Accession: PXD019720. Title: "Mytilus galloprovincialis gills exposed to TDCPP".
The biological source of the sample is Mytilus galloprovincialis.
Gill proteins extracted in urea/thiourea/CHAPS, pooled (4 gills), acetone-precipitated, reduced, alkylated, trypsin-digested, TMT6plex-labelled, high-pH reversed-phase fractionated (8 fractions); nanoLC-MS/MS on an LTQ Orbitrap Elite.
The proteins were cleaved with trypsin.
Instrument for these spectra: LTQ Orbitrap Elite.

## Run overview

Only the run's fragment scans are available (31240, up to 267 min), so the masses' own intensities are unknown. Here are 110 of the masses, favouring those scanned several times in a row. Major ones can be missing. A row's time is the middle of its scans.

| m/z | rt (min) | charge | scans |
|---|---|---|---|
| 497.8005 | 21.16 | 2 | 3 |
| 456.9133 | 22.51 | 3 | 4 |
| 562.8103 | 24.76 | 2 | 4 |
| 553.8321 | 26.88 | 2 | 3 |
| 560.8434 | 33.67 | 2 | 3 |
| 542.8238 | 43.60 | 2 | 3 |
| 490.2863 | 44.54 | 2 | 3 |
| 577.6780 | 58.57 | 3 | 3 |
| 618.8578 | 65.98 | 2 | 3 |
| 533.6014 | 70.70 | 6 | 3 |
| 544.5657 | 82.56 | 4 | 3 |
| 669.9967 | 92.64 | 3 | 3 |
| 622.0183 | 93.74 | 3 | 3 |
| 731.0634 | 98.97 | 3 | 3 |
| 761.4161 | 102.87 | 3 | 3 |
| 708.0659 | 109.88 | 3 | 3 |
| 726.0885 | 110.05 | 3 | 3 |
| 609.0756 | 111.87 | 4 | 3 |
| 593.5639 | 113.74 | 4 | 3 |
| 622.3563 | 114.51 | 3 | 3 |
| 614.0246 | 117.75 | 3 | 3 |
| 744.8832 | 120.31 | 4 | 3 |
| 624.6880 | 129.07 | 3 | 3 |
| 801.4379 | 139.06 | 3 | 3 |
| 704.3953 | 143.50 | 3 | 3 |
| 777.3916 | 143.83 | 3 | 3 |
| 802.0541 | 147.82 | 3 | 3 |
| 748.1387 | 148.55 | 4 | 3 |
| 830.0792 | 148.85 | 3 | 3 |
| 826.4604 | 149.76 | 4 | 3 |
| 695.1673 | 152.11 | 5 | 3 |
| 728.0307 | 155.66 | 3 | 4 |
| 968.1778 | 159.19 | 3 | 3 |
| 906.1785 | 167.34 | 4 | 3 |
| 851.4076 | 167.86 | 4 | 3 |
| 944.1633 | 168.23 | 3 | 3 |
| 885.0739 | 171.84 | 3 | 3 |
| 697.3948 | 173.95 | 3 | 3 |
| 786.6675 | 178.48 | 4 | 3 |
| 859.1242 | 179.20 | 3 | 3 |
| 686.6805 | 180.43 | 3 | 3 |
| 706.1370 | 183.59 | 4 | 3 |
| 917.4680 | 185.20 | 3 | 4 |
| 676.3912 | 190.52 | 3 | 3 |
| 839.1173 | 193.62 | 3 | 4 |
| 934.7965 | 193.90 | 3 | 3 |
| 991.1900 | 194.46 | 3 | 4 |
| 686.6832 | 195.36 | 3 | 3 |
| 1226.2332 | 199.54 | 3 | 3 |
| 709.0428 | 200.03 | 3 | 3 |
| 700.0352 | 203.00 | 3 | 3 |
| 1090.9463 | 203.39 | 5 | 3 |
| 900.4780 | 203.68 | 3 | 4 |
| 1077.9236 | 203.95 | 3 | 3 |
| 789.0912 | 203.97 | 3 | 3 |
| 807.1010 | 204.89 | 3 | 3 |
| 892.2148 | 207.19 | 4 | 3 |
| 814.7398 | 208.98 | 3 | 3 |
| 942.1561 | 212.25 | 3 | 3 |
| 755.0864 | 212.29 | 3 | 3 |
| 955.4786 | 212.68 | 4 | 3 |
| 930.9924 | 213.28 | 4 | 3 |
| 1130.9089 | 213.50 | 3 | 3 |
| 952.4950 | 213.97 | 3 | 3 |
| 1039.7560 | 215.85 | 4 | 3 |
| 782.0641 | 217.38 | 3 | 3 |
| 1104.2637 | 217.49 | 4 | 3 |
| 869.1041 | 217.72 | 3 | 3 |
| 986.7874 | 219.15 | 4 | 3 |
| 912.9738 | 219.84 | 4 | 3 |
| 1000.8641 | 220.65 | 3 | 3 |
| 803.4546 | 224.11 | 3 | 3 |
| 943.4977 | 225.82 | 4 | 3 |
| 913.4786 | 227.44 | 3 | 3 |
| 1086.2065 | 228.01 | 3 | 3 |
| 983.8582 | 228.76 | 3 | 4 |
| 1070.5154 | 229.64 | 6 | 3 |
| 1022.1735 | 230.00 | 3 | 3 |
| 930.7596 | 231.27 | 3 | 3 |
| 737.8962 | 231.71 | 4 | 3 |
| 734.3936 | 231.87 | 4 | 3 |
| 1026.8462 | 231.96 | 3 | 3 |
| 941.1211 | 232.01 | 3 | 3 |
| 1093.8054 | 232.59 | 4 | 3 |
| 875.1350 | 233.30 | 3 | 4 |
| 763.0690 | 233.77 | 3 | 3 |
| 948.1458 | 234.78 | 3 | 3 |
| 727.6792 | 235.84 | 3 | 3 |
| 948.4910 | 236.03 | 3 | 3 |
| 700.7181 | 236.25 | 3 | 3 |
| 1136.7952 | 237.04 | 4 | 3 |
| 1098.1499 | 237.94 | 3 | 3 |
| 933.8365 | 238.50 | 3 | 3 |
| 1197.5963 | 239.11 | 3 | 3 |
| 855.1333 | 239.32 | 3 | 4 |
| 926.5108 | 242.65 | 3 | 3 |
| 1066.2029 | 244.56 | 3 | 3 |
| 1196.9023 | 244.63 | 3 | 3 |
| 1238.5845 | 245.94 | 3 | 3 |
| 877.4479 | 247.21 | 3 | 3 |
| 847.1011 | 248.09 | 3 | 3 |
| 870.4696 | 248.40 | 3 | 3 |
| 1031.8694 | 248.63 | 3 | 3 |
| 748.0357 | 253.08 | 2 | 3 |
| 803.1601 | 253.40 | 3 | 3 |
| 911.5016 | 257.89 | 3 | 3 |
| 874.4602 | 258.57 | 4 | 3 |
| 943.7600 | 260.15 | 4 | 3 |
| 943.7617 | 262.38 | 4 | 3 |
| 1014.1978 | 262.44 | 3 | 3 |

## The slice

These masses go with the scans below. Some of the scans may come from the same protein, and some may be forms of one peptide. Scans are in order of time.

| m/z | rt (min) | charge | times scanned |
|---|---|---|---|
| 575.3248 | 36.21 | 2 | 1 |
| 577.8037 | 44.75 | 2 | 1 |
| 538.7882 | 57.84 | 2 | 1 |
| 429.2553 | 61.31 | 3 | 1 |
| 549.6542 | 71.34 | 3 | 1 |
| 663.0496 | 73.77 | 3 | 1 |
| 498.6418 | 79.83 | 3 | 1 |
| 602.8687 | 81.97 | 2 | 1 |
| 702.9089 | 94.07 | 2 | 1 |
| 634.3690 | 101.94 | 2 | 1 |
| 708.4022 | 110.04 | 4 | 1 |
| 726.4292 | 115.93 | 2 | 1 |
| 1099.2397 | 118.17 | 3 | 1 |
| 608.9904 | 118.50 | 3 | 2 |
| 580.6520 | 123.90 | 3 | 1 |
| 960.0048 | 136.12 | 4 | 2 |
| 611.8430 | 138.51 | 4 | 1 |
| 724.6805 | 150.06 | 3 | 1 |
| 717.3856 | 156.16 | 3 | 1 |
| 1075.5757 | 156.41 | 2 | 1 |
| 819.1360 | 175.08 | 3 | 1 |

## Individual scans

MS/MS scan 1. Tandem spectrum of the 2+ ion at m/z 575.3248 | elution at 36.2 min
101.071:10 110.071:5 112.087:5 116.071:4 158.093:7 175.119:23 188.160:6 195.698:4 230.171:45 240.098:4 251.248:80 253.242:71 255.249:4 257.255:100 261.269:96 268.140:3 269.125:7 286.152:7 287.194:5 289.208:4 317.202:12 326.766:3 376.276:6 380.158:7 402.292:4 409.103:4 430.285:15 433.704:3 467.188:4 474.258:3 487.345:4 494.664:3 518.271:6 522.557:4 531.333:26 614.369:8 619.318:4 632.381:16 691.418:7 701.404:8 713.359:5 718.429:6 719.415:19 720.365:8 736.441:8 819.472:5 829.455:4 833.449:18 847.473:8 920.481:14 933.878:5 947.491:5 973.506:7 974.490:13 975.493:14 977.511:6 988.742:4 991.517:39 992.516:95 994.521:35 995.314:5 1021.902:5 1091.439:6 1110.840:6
Proposed peptides: {"[TMT6plex]-SLTTSQQR": 0.99}
Peaks accounted for:
ion	m/z
y1 +R	175.12
y4 +SQQ	518.27
y5 +T	619.32
y6 +T	720.37
y7 +L	833.45
b1 +[TMT6plex]-S	317.20
b2 +L	430.29
b3 +T	531.33
b4 +T	632.38
b5 +S	719.42
b6 +Q	847.47
y1-NH3	158.09
y2-NH3	286.15
b4-H2O	614.37
b5-H2O	701.40
b6-H2O	829.46
a1	289.21
a2	402.29
a5	691.42
imm. Q	101.07
imm. R-NH3	112.09
intact tag	230.17

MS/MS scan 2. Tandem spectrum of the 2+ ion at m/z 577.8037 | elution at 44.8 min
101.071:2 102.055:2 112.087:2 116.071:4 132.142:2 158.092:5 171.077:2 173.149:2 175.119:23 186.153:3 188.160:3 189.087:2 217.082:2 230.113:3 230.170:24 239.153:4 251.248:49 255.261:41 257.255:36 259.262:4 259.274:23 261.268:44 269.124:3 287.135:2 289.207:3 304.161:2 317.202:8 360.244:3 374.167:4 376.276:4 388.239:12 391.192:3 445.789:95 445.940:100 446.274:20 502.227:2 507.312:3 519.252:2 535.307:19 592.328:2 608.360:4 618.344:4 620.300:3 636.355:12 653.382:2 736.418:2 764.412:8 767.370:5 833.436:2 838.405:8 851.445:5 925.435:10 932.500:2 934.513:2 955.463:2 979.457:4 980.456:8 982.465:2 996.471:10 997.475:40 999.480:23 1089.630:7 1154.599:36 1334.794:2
Proposed peptides: {"[TMT6plex]-SAFTQSER": 0.99}
Peaks accounted for:
ion	m/z
y1 +R	175.12
y2 +E	304.16
y3 +S	391.19
y4 +Q	519.25
y5 +T	620.30
y6 +F	767.37
y7 +A	838.41
b1 +[TMT6plex]-S	317.20
b2 +A	388.24
b3 +F	535.31
b4 +T	636.36
b5 +Q	764.41
b6 +S	851.45
y1-NH3	158.09
y2-NH3	287.14
y3-NH3	374.17
y4-NH3	502.23
b4-H2O	618.34
b6-H2O	833.44
a1	289.21
a2	360.24
a3	507.31
a4	608.36
a5	736.42
precursor	1154.60
imm. Q	101.07
imm. E	102.06
imm. R-NH3	112.09
intact tag	230.17

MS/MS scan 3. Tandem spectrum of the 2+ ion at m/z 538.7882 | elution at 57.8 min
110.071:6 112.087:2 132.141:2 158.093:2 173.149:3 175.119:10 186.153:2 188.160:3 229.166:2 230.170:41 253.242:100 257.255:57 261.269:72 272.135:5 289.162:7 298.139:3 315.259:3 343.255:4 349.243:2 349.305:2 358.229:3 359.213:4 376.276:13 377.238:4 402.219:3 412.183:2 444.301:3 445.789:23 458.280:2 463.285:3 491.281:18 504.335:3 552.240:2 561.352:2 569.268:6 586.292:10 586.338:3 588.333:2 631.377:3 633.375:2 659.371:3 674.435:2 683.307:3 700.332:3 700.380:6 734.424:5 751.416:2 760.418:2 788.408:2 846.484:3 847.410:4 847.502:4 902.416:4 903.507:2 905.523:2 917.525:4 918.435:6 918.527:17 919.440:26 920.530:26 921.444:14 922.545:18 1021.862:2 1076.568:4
Proposed peptides: {"[TMT6plex]-FNPAENR": 0.90}
Peaks accounted for:
ion	m/z
y1 +R	175.12
y2 +N	289.16
y5 +PAE	586.29
y6 +N	700.33
b1 +[TMT6plex]-F	377.24
b2 +N	491.28
b3 +P	588.33
b4 +A	659.37
b5 +E	788.41
y1-NH3	158.09
y2-NH3	272.14
y5-NH3	569.27
y6-NH3	683.31
a1	349.24
a2	463.29
a4	631.38
a5	760.42
precursor	1076.57
imm. R-NH3	112.09
intact tag	230.17

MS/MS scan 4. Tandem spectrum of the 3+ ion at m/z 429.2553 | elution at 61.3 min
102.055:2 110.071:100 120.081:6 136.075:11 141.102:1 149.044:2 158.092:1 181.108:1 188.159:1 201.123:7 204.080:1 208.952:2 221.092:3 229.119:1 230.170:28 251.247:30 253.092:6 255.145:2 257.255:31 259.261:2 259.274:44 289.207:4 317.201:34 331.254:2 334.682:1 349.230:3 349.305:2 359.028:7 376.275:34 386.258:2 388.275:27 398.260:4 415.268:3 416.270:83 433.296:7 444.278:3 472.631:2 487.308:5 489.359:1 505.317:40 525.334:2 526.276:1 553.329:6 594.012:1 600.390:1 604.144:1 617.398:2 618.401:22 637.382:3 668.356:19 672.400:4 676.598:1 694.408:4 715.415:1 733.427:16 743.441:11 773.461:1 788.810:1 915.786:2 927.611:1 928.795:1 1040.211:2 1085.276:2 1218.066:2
Proposed peptides: {"[TMT6plex]-SVHDLEK[TMT6plex]": 0.99}
Peaks accounted for:
ion	m/z
y1 +K[TMT6plex]	376.28
y2 +E	505.32
y3 +L	618.40
y4 +D	733.43
b1 +[TMT6plex]-S	317.20
b2 +V	416.27
b3 +H	553.33
b4 +D	668.36
b4^2	334.68
y2-H2O	487.31
y3-H2O	600.39
y4-H2O	715.42
b2-H2O	398.26
a1	289.21
a2	388.28
a3	525.33
int. DL-CO	201.12
int. DL	229.12
int. HD	253.09
imm. E	102.06
imm. H	110.07
intact tag	230.17

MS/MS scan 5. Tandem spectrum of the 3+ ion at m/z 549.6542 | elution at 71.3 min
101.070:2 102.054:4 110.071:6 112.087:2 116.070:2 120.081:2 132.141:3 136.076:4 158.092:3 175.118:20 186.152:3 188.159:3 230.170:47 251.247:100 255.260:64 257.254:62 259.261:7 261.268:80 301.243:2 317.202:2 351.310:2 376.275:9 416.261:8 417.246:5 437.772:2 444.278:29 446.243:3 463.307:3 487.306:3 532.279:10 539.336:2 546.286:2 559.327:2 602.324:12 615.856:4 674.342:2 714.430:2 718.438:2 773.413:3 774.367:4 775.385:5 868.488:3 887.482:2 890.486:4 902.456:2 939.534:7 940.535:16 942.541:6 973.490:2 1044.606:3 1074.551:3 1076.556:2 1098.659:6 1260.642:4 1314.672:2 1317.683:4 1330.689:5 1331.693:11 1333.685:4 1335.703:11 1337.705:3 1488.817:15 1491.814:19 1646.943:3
Proposed peptides: {"[TMT6plex]-SK[TMT6plex]AEVQELER": 0.90}
Peaks accounted for:
ion	m/z
y1 +R	175.12
y3 +LE	417.25
y4 +E	546.29
y5 +Q	674.34
y6 +V	773.41
y7 +E	902.46
y8 +A	973.49
b1 +[TMT6plex]-S	317.20
b4^2 +K[TMT6plex]AE	437.77
b5^2 +V	487.31
b7^2 +QE	615.86
y1-NH3	158.09
precursor	1646.94
imm. Q	101.07
imm. E	102.05
imm. R-NH3	112.09
intact tag	230.17

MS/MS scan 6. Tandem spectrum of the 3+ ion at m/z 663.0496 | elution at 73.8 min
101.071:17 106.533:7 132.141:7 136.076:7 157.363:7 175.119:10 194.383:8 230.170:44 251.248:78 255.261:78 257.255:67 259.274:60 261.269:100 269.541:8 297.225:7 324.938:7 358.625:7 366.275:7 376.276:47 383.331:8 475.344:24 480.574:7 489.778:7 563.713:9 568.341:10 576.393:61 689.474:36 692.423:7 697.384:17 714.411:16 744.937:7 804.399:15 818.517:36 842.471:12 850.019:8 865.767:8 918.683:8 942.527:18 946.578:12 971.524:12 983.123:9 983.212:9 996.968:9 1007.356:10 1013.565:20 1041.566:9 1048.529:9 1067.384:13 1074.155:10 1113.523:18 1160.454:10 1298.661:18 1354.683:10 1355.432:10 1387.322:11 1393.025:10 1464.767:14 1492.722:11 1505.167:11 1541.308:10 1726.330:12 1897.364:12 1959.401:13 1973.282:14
Proposed peptides: {"[TMT6plex]-RQAEQQAQELTVK[TMT6plex]": 0.99}
Peaks accounted for:
ion	m/z
y1 +K[TMT6plex]	376.28
y2 +V	475.34
y3 +T	576.39
y4 +L	689.47
y5 +E	818.52
y6 +Q	946.58
b4	714.41
b5 +Q	842.47
b7 +QA	1041.57
b9 +QE	1298.66
b3-NH3	568.34
b4-NH3	697.38
a7	1013.57
imm. Q	101.07
intact tag	230.17

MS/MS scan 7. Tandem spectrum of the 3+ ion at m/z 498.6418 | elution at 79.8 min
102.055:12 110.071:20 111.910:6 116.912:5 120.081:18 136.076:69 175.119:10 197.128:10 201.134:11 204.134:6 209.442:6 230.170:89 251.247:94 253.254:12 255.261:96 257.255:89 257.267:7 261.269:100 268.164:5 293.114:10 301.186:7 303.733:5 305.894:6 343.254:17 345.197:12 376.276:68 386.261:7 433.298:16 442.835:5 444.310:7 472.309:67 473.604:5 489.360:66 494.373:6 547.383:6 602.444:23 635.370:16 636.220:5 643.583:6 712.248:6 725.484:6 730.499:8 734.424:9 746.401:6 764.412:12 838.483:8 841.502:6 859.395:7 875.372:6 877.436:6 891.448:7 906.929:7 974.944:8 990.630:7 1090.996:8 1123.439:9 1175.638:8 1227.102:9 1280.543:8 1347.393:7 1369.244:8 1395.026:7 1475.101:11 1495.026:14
Proposed peptides: {"NK[TMT6plex]YEQIIK[TMT6plex]": 0.99}
Peaks accounted for:
ion	m/z
y1 +K[TMT6plex]	376.28
y2 +I	489.36
y3 +I	602.44
y4 +Q	730.50
b2 +NK[TMT6plex]	472.31
b3 +Y	635.37
b4 +E	764.41
b4-H2O	746.40
a2	444.31
imm. E	102.06
imm. Y	136.08
intact tag	230.17

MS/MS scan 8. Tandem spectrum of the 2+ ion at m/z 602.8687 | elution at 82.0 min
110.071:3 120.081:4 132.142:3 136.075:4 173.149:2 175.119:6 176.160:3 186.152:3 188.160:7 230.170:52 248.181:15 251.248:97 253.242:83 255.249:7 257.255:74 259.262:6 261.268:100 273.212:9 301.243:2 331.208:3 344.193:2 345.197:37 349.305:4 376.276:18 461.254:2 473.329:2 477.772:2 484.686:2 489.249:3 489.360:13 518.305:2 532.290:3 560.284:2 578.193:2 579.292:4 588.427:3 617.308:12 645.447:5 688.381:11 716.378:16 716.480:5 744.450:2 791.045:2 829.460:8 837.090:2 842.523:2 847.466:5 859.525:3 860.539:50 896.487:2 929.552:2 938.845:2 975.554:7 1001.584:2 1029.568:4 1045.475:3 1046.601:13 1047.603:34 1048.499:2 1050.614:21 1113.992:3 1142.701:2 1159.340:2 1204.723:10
Proposed peptides: {"[TMT6plex]-N[Deamidated]GSAGVLK[TMT6plex]": 0.99}
Peaks accounted for:
ion	m/z
y1 +K[TMT6plex]	376.28
y2 +L	489.36
y3 +V	588.43
y4 +G	645.45
y5 +A	716.48
y7 +GS	860.54
b1 +[TMT6plex]-N[Deamidated]	345.20
b3 +GS	489.25
b4 +A	560.28
b5 +G	617.31
b6 +V	716.38
b7 +L	829.46
y7-H2O	842.52
a3	461.25
a4	532.29
a6	688.38
precursor	1204.72
intact tag	230.17

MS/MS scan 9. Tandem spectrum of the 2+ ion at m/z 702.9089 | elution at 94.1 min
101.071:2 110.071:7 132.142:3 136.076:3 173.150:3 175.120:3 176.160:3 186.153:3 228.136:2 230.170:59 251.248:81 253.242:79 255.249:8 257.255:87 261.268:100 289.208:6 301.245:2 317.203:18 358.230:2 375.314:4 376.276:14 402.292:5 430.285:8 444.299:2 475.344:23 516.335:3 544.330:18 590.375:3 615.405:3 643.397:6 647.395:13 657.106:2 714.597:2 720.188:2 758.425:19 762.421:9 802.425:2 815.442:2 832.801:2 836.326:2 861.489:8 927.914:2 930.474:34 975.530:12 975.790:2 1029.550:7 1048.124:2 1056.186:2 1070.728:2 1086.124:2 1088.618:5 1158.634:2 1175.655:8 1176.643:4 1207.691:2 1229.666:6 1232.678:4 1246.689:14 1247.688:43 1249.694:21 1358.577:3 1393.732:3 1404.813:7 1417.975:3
Proposed peptides: {"[TMT6plex]-SINVDGDVK[TMT6plex]": 0.99}
Peaks accounted for:
ion	m/z
y1 +K[TMT6plex]	376.28
y2 +V	475.34
y3 +D	590.38
y4 +G	647.40
y5 +D	762.42
y6 +V	861.49
y7 +N	975.53
y8 +I	1088.62
b1 +[TMT6plex]-S	317.20
b2 +I	430.29
b3 +N	544.33
b4 +V	643.40
b5 +D	758.43
b6 +G	815.44
b7 +D	930.47
b8 +V	1029.55
a1	289.21
a2	402.29
a3	516.34
a4	615.41
precursor	1404.81
intact tag	230.17

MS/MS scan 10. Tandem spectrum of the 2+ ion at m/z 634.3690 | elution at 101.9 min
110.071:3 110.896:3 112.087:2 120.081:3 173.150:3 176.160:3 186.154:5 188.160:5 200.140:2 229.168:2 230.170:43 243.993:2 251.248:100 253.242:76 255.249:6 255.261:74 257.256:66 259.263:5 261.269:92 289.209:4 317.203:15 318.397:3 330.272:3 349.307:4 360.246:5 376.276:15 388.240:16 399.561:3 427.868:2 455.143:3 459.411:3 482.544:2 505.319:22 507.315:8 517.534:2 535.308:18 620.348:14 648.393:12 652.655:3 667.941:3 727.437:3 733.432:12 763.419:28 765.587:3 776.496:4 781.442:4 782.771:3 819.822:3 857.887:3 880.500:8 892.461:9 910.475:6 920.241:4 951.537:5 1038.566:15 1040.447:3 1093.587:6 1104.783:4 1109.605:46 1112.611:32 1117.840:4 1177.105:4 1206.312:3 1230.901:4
Proposed peptides: {"[TMT6plex]-SAFLDEK[TMT6plex]": 0.99}
Peaks accounted for:
ion	m/z
y1 +K[TMT6plex]	376.28
y2 +E	505.32
y3 +D	620.35
y4 +L	733.43
y5 +F	880.50
y6 +A	951.54
b1 +[TMT6plex]-S	317.20
b2 +A	388.24
b3 +F	535.31
b4 +L	648.39
b5 +D	763.42
b6 +E	892.46
a1	289.21
a2	360.25
a3	507.32
imm. F	120.08
intact tag	230.17

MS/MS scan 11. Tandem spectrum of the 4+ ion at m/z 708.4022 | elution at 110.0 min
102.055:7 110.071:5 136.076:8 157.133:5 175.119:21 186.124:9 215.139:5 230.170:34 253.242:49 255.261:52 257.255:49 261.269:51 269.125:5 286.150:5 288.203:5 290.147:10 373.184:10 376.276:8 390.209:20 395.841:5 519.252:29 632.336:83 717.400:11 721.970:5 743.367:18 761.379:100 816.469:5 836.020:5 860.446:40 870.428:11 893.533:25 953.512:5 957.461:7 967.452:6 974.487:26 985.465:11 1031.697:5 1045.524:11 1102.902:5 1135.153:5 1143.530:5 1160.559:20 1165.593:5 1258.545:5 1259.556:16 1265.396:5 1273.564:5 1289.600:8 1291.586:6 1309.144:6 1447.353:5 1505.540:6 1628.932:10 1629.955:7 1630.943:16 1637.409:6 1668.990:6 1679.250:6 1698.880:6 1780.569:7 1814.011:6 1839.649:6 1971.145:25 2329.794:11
Proposed peptides: {"[TMT6plex]-K[TMT6plex]K[TMT6plex]LQQEVEDANVELESQR": 0.99}
Peaks accounted for:
ion	m/z
y1 +R	175.12
y3 +SQ	390.21
y4 +E	519.25
y5 +L	632.34
y6 +E	761.38
y7 +V	860.45
y8 +N	974.49
y9 +A	1045.52
y10 +D	1160.56
y11 +E	1289.60
b6^2	721.97
b8^2 +VE	836.02
b9^2 +D	893.53
b11 +AN	1971.15
y2-NH3	286.15
y3-NH3	373.18
y6-H2O	743.37
y8-NH3	957.46
y10-NH3	1143.53
imm. E	102.06
intact tag	230.17

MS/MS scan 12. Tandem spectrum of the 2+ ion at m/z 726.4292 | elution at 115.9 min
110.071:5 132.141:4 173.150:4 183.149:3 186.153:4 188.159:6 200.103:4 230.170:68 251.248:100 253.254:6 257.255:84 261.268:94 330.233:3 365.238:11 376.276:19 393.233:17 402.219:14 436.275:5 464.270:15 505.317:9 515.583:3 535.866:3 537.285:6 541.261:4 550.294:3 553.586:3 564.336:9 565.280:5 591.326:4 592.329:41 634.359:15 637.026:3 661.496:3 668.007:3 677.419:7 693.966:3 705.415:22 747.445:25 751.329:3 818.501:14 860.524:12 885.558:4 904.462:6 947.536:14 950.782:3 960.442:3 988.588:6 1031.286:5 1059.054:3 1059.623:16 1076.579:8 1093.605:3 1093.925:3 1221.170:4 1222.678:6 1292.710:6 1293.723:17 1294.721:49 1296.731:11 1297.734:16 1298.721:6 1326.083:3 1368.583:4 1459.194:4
Proposed peptides: {"[TMT6plex]-YAQIIEEK[TMT6plex]": 0.99}
Peaks accounted for:
ion	m/z
y1 +K[TMT6plex]	376.28
y2 +E	505.32
y3 +E	634.36
y4 +I	747.45
y5 +I	860.52
y6 +Q	988.59
y7 +A	1059.62
b1 +[TMT6plex]-Y	393.23
b2 +A	464.27
b3 +Q	592.33
b4 +I	705.42
b5 +I	818.50
b6 +E	947.54
b7 +E	1076.58
a1	365.24
a2	436.28
a3	564.34
a4	677.42
intact tag	230.17

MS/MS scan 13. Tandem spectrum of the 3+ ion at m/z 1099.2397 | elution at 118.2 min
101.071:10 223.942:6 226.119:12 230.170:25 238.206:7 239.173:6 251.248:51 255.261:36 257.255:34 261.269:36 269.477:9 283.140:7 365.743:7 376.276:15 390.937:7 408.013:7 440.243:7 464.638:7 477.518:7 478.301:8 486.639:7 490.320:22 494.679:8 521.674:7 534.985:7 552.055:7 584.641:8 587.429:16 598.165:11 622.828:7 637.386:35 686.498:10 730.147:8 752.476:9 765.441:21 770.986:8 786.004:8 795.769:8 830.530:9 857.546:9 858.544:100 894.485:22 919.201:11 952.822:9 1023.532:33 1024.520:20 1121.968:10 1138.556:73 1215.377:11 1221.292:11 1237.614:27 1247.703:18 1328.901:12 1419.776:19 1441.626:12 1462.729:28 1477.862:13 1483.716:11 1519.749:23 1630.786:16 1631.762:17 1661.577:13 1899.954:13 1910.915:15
Proposed peptides: {"[TMT6plex]-K[TMT6plex]VGDPYETATQQGPQVDEEQFNK[TMT6plex]": 0.99}
Peaks accounted for:
ion	m/z
y1 +K[TMT6plex]	376.28
y2 +N	490.32
y3 +F	637.39
y4 +Q	765.44
y5 +E	894.49
y6 +E	1023.53
y7 +D	1138.56
y8 +V	1237.61
y10 +PQ	1462.73
y11 +G	1519.75
b1 +[TMT6plex]-K[TMT6plex]	587.43
b2 +V	686.50
b4 +GD	858.54
b5^2 +P	478.30
b7 +YE	1247.70
b9 +TA	1419.78
y12-NH3	1630.79
int. PQ	226.12
int. QGP	283.14
imm. Q	101.07
intact tag	230.17

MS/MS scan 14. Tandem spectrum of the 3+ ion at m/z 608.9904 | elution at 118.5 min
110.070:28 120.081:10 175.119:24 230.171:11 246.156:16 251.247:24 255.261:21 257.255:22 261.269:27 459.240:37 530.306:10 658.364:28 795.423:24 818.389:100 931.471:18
Proposed peptides: {"[TMT6plex]-DNPFDLVHQQVQR": 0.99}
Peaks accounted for:
ion	m/z
y1 +R	175.12
y4 +QVQ	530.31
y5 +Q	658.36
y6 +H	795.42
b2 +[TMT6plex]-DN	459.24
b5 +PFD	818.39
b6 +L	931.47
imm. H	110.07
imm. F	120.08
intact tag	230.17

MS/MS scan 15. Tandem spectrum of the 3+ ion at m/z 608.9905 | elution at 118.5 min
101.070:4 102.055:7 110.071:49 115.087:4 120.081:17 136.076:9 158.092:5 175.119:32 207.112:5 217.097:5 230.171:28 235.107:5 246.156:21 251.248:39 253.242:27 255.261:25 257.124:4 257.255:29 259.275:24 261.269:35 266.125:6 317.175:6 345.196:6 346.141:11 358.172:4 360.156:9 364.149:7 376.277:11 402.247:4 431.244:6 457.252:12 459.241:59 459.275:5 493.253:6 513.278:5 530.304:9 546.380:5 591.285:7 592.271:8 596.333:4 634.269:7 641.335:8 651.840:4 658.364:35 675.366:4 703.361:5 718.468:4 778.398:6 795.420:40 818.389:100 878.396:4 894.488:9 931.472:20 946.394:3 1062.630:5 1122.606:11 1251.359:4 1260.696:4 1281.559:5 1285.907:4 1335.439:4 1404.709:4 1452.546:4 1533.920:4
The same precursor as scan 14 and at about the same time. Shared peaks include scan 14's b2, b5, b6, y1, y4, y5 and y6.
Proposed peptides: {"[TMT6plex]-DNPFDLVHQQVQR": 0.99}
Peaks accounted for:
ion	m/z
y1 +R	175.12
y3 +VQ	402.25
y4 +Q	530.30
y5 +Q	658.36
y6 +H	795.42
y7 +V	894.49
y9 +DL	1122.61
b1 +[TMT6plex]-D	345.20
b2 +N	459.24
b4 +PF	703.36
b5 +D	818.39
b6 +L	931.47
y1-NH3	158.09
y4-NH3	513.28
y5-NH3	641.34
y6-NH3	778.40
a2	431.24
a4	675.37
int. QQ	257.12
int. HQ	266.13
int. PFD	360.16
int. VHQQ	493.25
imm. Q	101.07
imm. H	110.07
imm. F	120.08
intact tag	230.17

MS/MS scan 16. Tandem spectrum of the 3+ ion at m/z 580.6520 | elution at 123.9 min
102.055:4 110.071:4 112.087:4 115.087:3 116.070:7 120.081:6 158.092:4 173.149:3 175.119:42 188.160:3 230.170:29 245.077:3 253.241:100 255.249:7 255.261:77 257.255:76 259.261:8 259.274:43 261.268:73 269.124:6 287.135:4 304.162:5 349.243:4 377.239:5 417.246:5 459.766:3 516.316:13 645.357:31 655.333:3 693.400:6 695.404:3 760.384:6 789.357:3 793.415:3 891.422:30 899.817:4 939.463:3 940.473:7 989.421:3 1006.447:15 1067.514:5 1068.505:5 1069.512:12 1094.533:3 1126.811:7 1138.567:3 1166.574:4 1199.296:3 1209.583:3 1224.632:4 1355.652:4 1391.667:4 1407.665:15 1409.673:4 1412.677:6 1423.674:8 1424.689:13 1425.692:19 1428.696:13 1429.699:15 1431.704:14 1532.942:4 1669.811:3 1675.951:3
Proposed peptides: {"[TMT6plex]-FK[TMT6plex]DMDEVLER": 0.99}
Peaks accounted for:
ion	m/z
y1 +R	175.12
y2 +E	304.16
y3 +L	417.25
y4 +V	516.32
y5 +E	645.36
y6 +D	760.38
y7 +M	891.42
y8 +D	1006.45
b1 +[TMT6plex]-F	377.24
b6	1224.63
y1-NH3	158.09
y2-NH3	287.14
y8-NH3	989.42
a1	349.24
imm. E	102.06
imm. R-NH3	112.09
imm. F	120.08
intact tag	230.17

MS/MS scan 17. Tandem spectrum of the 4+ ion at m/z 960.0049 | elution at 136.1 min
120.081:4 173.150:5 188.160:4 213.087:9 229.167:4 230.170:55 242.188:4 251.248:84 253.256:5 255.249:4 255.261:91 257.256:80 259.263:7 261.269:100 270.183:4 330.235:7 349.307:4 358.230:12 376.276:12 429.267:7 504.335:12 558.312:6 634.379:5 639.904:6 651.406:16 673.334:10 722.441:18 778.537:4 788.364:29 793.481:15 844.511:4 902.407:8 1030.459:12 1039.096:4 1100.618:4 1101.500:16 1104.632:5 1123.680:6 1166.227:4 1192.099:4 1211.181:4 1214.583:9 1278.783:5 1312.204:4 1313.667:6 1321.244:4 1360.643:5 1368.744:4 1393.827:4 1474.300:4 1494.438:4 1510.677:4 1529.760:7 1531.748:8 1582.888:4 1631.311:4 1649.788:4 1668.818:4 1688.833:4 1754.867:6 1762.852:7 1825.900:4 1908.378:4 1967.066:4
Proposed peptides: {"[TMT6plex]-QAEDDNQALK[TMT6plex]DQLEEEEDQK[TMT6plex]AAFQK[TMT6plex]": 0.99}
Peaks accounted for:
ion	m/z
y1 +K[TMT6plex]	376.28
y2 +Q	504.34
y3 +F	651.41
y4 +A	722.44
y5 +A	793.48
y7 +QK[TMT6plex]	1278.78
y7^2	639.90
y8 +D	1393.83
y16^2	1312.20
y17^2 +L	1368.74
b1 +[TMT6plex]-Q	358.23
b2 +A	429.27
b3 +E	558.31
b4 +D	673.33
b5 +D	788.36
b6 +N	902.41
b7 +Q	1030.46
b8 +A	1101.50
b9 +L	1214.58
y3-NH3	634.38
a1	330.24
imm. F	120.08
intact tag	230.17

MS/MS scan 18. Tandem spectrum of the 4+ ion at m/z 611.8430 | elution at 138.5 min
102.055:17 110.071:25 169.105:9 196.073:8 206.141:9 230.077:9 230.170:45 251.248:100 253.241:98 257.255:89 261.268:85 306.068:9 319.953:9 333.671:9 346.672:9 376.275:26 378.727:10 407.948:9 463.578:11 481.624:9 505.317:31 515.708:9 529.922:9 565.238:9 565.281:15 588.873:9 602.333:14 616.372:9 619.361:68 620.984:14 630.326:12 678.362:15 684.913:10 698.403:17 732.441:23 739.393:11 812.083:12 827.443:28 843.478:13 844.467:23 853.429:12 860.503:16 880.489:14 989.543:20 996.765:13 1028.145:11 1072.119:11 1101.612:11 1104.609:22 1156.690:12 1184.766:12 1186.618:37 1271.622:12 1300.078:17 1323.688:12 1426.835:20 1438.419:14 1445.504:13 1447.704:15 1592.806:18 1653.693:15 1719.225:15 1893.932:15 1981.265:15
Proposed peptides: {"[TMT6plex]-RLESELNDLREQLNEK[TMT6plex]": 0.99}
Peaks accounted for:
ion	m/z
y1 +K[TMT6plex]	376.28
y2 +E	505.32
y3 +N	619.36
y4 +L	732.44
y5 +Q	860.50
y6 +E	989.54
b5	844.47
b8 +LND	1186.62
y3-NH3	602.33
y5-NH3	843.48
b4-NH3	698.40
b5-NH3	827.44
imm. E	102.06
intact tag	230.17

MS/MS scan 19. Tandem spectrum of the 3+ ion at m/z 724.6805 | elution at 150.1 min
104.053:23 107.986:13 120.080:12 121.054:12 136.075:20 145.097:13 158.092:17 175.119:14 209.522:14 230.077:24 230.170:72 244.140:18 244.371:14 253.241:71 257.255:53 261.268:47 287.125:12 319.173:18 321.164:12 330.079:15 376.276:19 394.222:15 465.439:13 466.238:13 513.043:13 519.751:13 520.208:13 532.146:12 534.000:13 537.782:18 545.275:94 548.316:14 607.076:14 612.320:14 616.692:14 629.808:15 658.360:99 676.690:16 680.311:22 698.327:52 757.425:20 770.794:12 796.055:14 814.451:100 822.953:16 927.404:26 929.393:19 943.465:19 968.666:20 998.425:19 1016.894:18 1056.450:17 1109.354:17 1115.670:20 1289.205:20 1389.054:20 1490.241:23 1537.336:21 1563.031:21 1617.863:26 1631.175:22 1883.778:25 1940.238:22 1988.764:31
Proposed peptides: {"[TMT6plex]-DAEIVGMGATAGGDTMFGSR": 0.99}
Peaks accounted for:
ion	m/z
y1 +R	175.12
y3 +GS	319.17
y4 +F	466.24
y6 +TM	698.33
y9 +GGD	927.40
y10 +A	998.43
b3 +[TMT6plex]-DAE	545.28
b4 +I	658.36
b5 +V	757.43
b6 +G	814.45
y1-NH3	158.09
y2-H2O	244.14
y6-H2O	680.31
int. GGD	230.08
imm. M	104.05
imm. F	120.08
intact tag	230.17

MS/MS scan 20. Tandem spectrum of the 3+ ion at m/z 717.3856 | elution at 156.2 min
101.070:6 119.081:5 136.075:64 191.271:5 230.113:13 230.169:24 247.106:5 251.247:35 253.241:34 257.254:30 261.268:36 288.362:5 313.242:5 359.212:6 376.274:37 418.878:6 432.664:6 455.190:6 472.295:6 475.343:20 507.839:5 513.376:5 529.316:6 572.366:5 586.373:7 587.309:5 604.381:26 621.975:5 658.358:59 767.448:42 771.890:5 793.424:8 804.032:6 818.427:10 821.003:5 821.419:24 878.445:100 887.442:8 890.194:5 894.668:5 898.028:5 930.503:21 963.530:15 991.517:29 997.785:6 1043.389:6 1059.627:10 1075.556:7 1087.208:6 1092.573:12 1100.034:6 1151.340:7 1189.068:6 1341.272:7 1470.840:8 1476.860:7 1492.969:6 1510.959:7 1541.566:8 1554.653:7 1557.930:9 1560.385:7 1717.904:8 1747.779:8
Proposed peptides: {"[TMT6plex]-ELGEYGITQYYEVK[TMT6plex]": 0.99}
Peaks accounted for:
ion	m/z
y1 +K[TMT6plex]	376.27
y2 +V	475.34
y3 +E	604.38
y4 +Y	767.45
y5 +Y	930.50
b1 +[TMT6plex]-E	359.21
b2 +L	472.30
b3 +G	529.32
b4 +E	658.36
b5 +Y	821.42
b6 +G	878.45
b7 +I	991.52
b8 +T	1092.57
y3-H2O	586.37
a5	793.42
a7	963.53
int. TQ	230.11
int. QYY	455.19
imm. Q	101.07
imm. Y	136.08
intact tag	230.17

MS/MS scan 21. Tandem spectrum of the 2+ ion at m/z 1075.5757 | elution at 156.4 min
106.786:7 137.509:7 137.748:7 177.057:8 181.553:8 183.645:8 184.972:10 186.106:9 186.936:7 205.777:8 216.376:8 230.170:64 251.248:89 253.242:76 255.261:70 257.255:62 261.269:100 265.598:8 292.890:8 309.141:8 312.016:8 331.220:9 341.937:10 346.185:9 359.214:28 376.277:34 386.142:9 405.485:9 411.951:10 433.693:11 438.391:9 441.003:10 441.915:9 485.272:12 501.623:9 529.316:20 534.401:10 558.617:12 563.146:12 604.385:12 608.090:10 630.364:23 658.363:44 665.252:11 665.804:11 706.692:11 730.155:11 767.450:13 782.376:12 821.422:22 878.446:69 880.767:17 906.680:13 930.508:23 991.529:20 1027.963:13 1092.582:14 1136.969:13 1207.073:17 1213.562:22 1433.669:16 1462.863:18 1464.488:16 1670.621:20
The same neutral mass as scan 20, in a different charge state and at about the same time. Recurring here: that scan's b5, b6, b7, b8, y1, y3, y4 and y5.
Proposed peptides: {"[TMT6plex]-ELGEYGITQYYEVK[TMT6plex]": 0.99}
Peaks accounted for:
ion	m/z
y1 +K[TMT6plex]	376.28
y3 +EV	604.39
y4 +Y	767.45
y5 +Y	930.51
b1 +[TMT6plex]-E	359.21
b3 +LG	529.32
b4 +E	658.36
b5 +Y	821.42
b6 +G	878.45
b7 +I	991.53
b8 +T	1092.58
a1	331.22
a4	630.36
intact tag	230.17

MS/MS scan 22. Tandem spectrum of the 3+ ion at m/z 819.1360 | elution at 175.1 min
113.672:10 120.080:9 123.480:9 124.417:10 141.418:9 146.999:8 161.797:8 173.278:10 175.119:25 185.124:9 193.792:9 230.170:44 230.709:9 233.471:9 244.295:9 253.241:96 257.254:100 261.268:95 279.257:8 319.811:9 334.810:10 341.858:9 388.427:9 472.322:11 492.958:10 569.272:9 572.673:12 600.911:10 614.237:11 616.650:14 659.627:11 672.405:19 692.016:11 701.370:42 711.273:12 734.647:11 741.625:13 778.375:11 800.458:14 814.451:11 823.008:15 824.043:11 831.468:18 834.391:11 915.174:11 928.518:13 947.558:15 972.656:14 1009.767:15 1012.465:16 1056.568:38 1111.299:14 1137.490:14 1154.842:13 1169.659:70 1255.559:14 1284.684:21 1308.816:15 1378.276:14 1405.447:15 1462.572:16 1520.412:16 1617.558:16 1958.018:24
Proposed peptides: {"[TMT6plex]-LENDIK[TMT6plex]DLQQQAELAIR": 0.99}
Peaks accounted for:
ion	m/z
y1 +R	175.12
y4 +LAI	472.32
y6 +AE	672.41
y7 +Q	800.46
y8 +Q	928.52
y9 +Q	1056.57
y10 +L	1169.66
y11 +D	1284.68
b4	701.37
b5 +I	814.45
intact tag	230.17

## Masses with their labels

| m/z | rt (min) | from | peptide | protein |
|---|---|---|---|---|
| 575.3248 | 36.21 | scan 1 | [TMT6plex]-SLTTSQQR | Myosin heavy chain (A0A8B6EPW8) |
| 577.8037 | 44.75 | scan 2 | [TMT6plex]-SAFTQSER | Myosin heavy chain (A0A8B6EPW8) |
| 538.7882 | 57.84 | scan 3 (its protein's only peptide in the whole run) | [TMT6plex]-FNPAENR | Cholesterol 24-hydroxylase (A0A8B6GZJ7) (rests on one peptide) |
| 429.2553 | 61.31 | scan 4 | [TMT6plex]-SVHDLEK[TMT6plex] | Myosin heavy chain (A0A8B6EPW8) |
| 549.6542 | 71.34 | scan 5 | [TMT6plex]-SK[TMT6plex]AEVQELER | Myosin heavy chain (A0A8B6EPW8) |
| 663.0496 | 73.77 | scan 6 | [TMT6plex]-RQAEQQAQELTVK[TMT6plex] | Myosin heavy chain (A0A8B6EPW8) |
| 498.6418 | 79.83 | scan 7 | NK[TMT6plex]YEQIIK[TMT6plex] | Myosin heavy chain (A0A8B6EPW8) |
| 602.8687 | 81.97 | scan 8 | [TMT6plex]-N[Deamidated]GSAGVLK[TMT6plex] | RING-type E3 ubiquitin transferase (A0A8B6CCB1) |
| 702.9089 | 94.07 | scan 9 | [TMT6plex]-SINVDGDVK[TMT6plex] | RING-type E3 ubiquitin transferase (A0A8B6CCB1) |
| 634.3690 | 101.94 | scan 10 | [TMT6plex]-SAFLDEK[TMT6plex] | Myosin heavy chain (A0A8B6EPW8) |
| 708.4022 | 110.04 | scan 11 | [TMT6plex]-K[TMT6plex]K[TMT6plex]LQQEVEDANVELESQR | Myosin heavy chain (A0A8B6EPW8) |
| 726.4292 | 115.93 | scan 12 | [TMT6plex]-YAQIIEEK[TMT6plex] | Myosin heavy chain (A0A8B6EPW8) |
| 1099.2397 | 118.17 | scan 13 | [TMT6plex]-K[TMT6plex]VGDPYETATQQGPQVDEEQFNK[TMT6plex] | aldehyde dehydrogenase (NAD(+)) (A0A8B6DV58) |
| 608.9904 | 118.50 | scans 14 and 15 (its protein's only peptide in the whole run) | [TMT6plex]-DNPFDLVHQQVQR | MYCBP-associated protein (A0A8B6BIY8) (rests on one peptide) |
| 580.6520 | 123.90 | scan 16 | [TMT6plex]-FK[TMT6plex]DMDEVLER | aldehyde dehydrogenase (NAD(+)) (A0A8B6DV58) |
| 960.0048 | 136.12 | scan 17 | [TMT6plex]-QAEDDNQALK[TMT6plex]DQLEEEEDQK[TMT6plex]AAFQK[TMT6plex] | Myosin heavy chain (A0A8B6EPW8) |
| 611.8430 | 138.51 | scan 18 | [TMT6plex]-RLESELNDLREQLNEK[TMT6plex] | Myosin heavy chain (A0A8B6EPW8) |
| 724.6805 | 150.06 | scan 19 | [TMT6plex]-DAEIVGMGATAGGDTMFGSR | Myosin heavy chain (A0A8B6EPW8) |
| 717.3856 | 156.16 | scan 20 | [TMT6plex]-ELGEYGITQYYEVK[TMT6plex] | aldehyde dehydrogenase (NAD(+)) (A0A8B6DV58) |
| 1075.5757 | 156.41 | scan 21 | [TMT6plex]-ELGEYGITQYYEVK[TMT6plex] | aldehyde dehydrogenase (NAD(+)) (A0A8B6DV58) |
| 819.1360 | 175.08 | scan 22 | [TMT6plex]-LENDIK[TMT6plex]DLQQQAELAIR | Myosin heavy chain (A0A8B6EPW8) |

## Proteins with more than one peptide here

- Scans 1, 2, 4, 5, 6, 7, 10, 11, 12, 17, 18, 19 and 22: 13 peptides of Myosin heavy chain (MGAL_10B062845, A0A8B6EPW8). These scans cover residues 150-169, 396-405, 407-414, 555-562, 584-599, 780-792, 865-889, 948-973, 1029-1036, 1051-1057, 1147-1163 and 1250-1256 of its 1489 residues.
- Scans 8 and 9: 2 peptides of RING-type E3 ubiquitin transferase (MGAL_10B063918, A0A8B6CCB1). These scans cover residues 821-829 and 944-951 of its 1340 residues.
- Scans 13, 16, 20 and 21: 3 peptides of aldehyde dehydrogenase (NAD(+)) (MGAL_10B092380B, A0A8B6DV58). These scans cover residues 157-179, 237-246 and 303-316 of its 338 residues.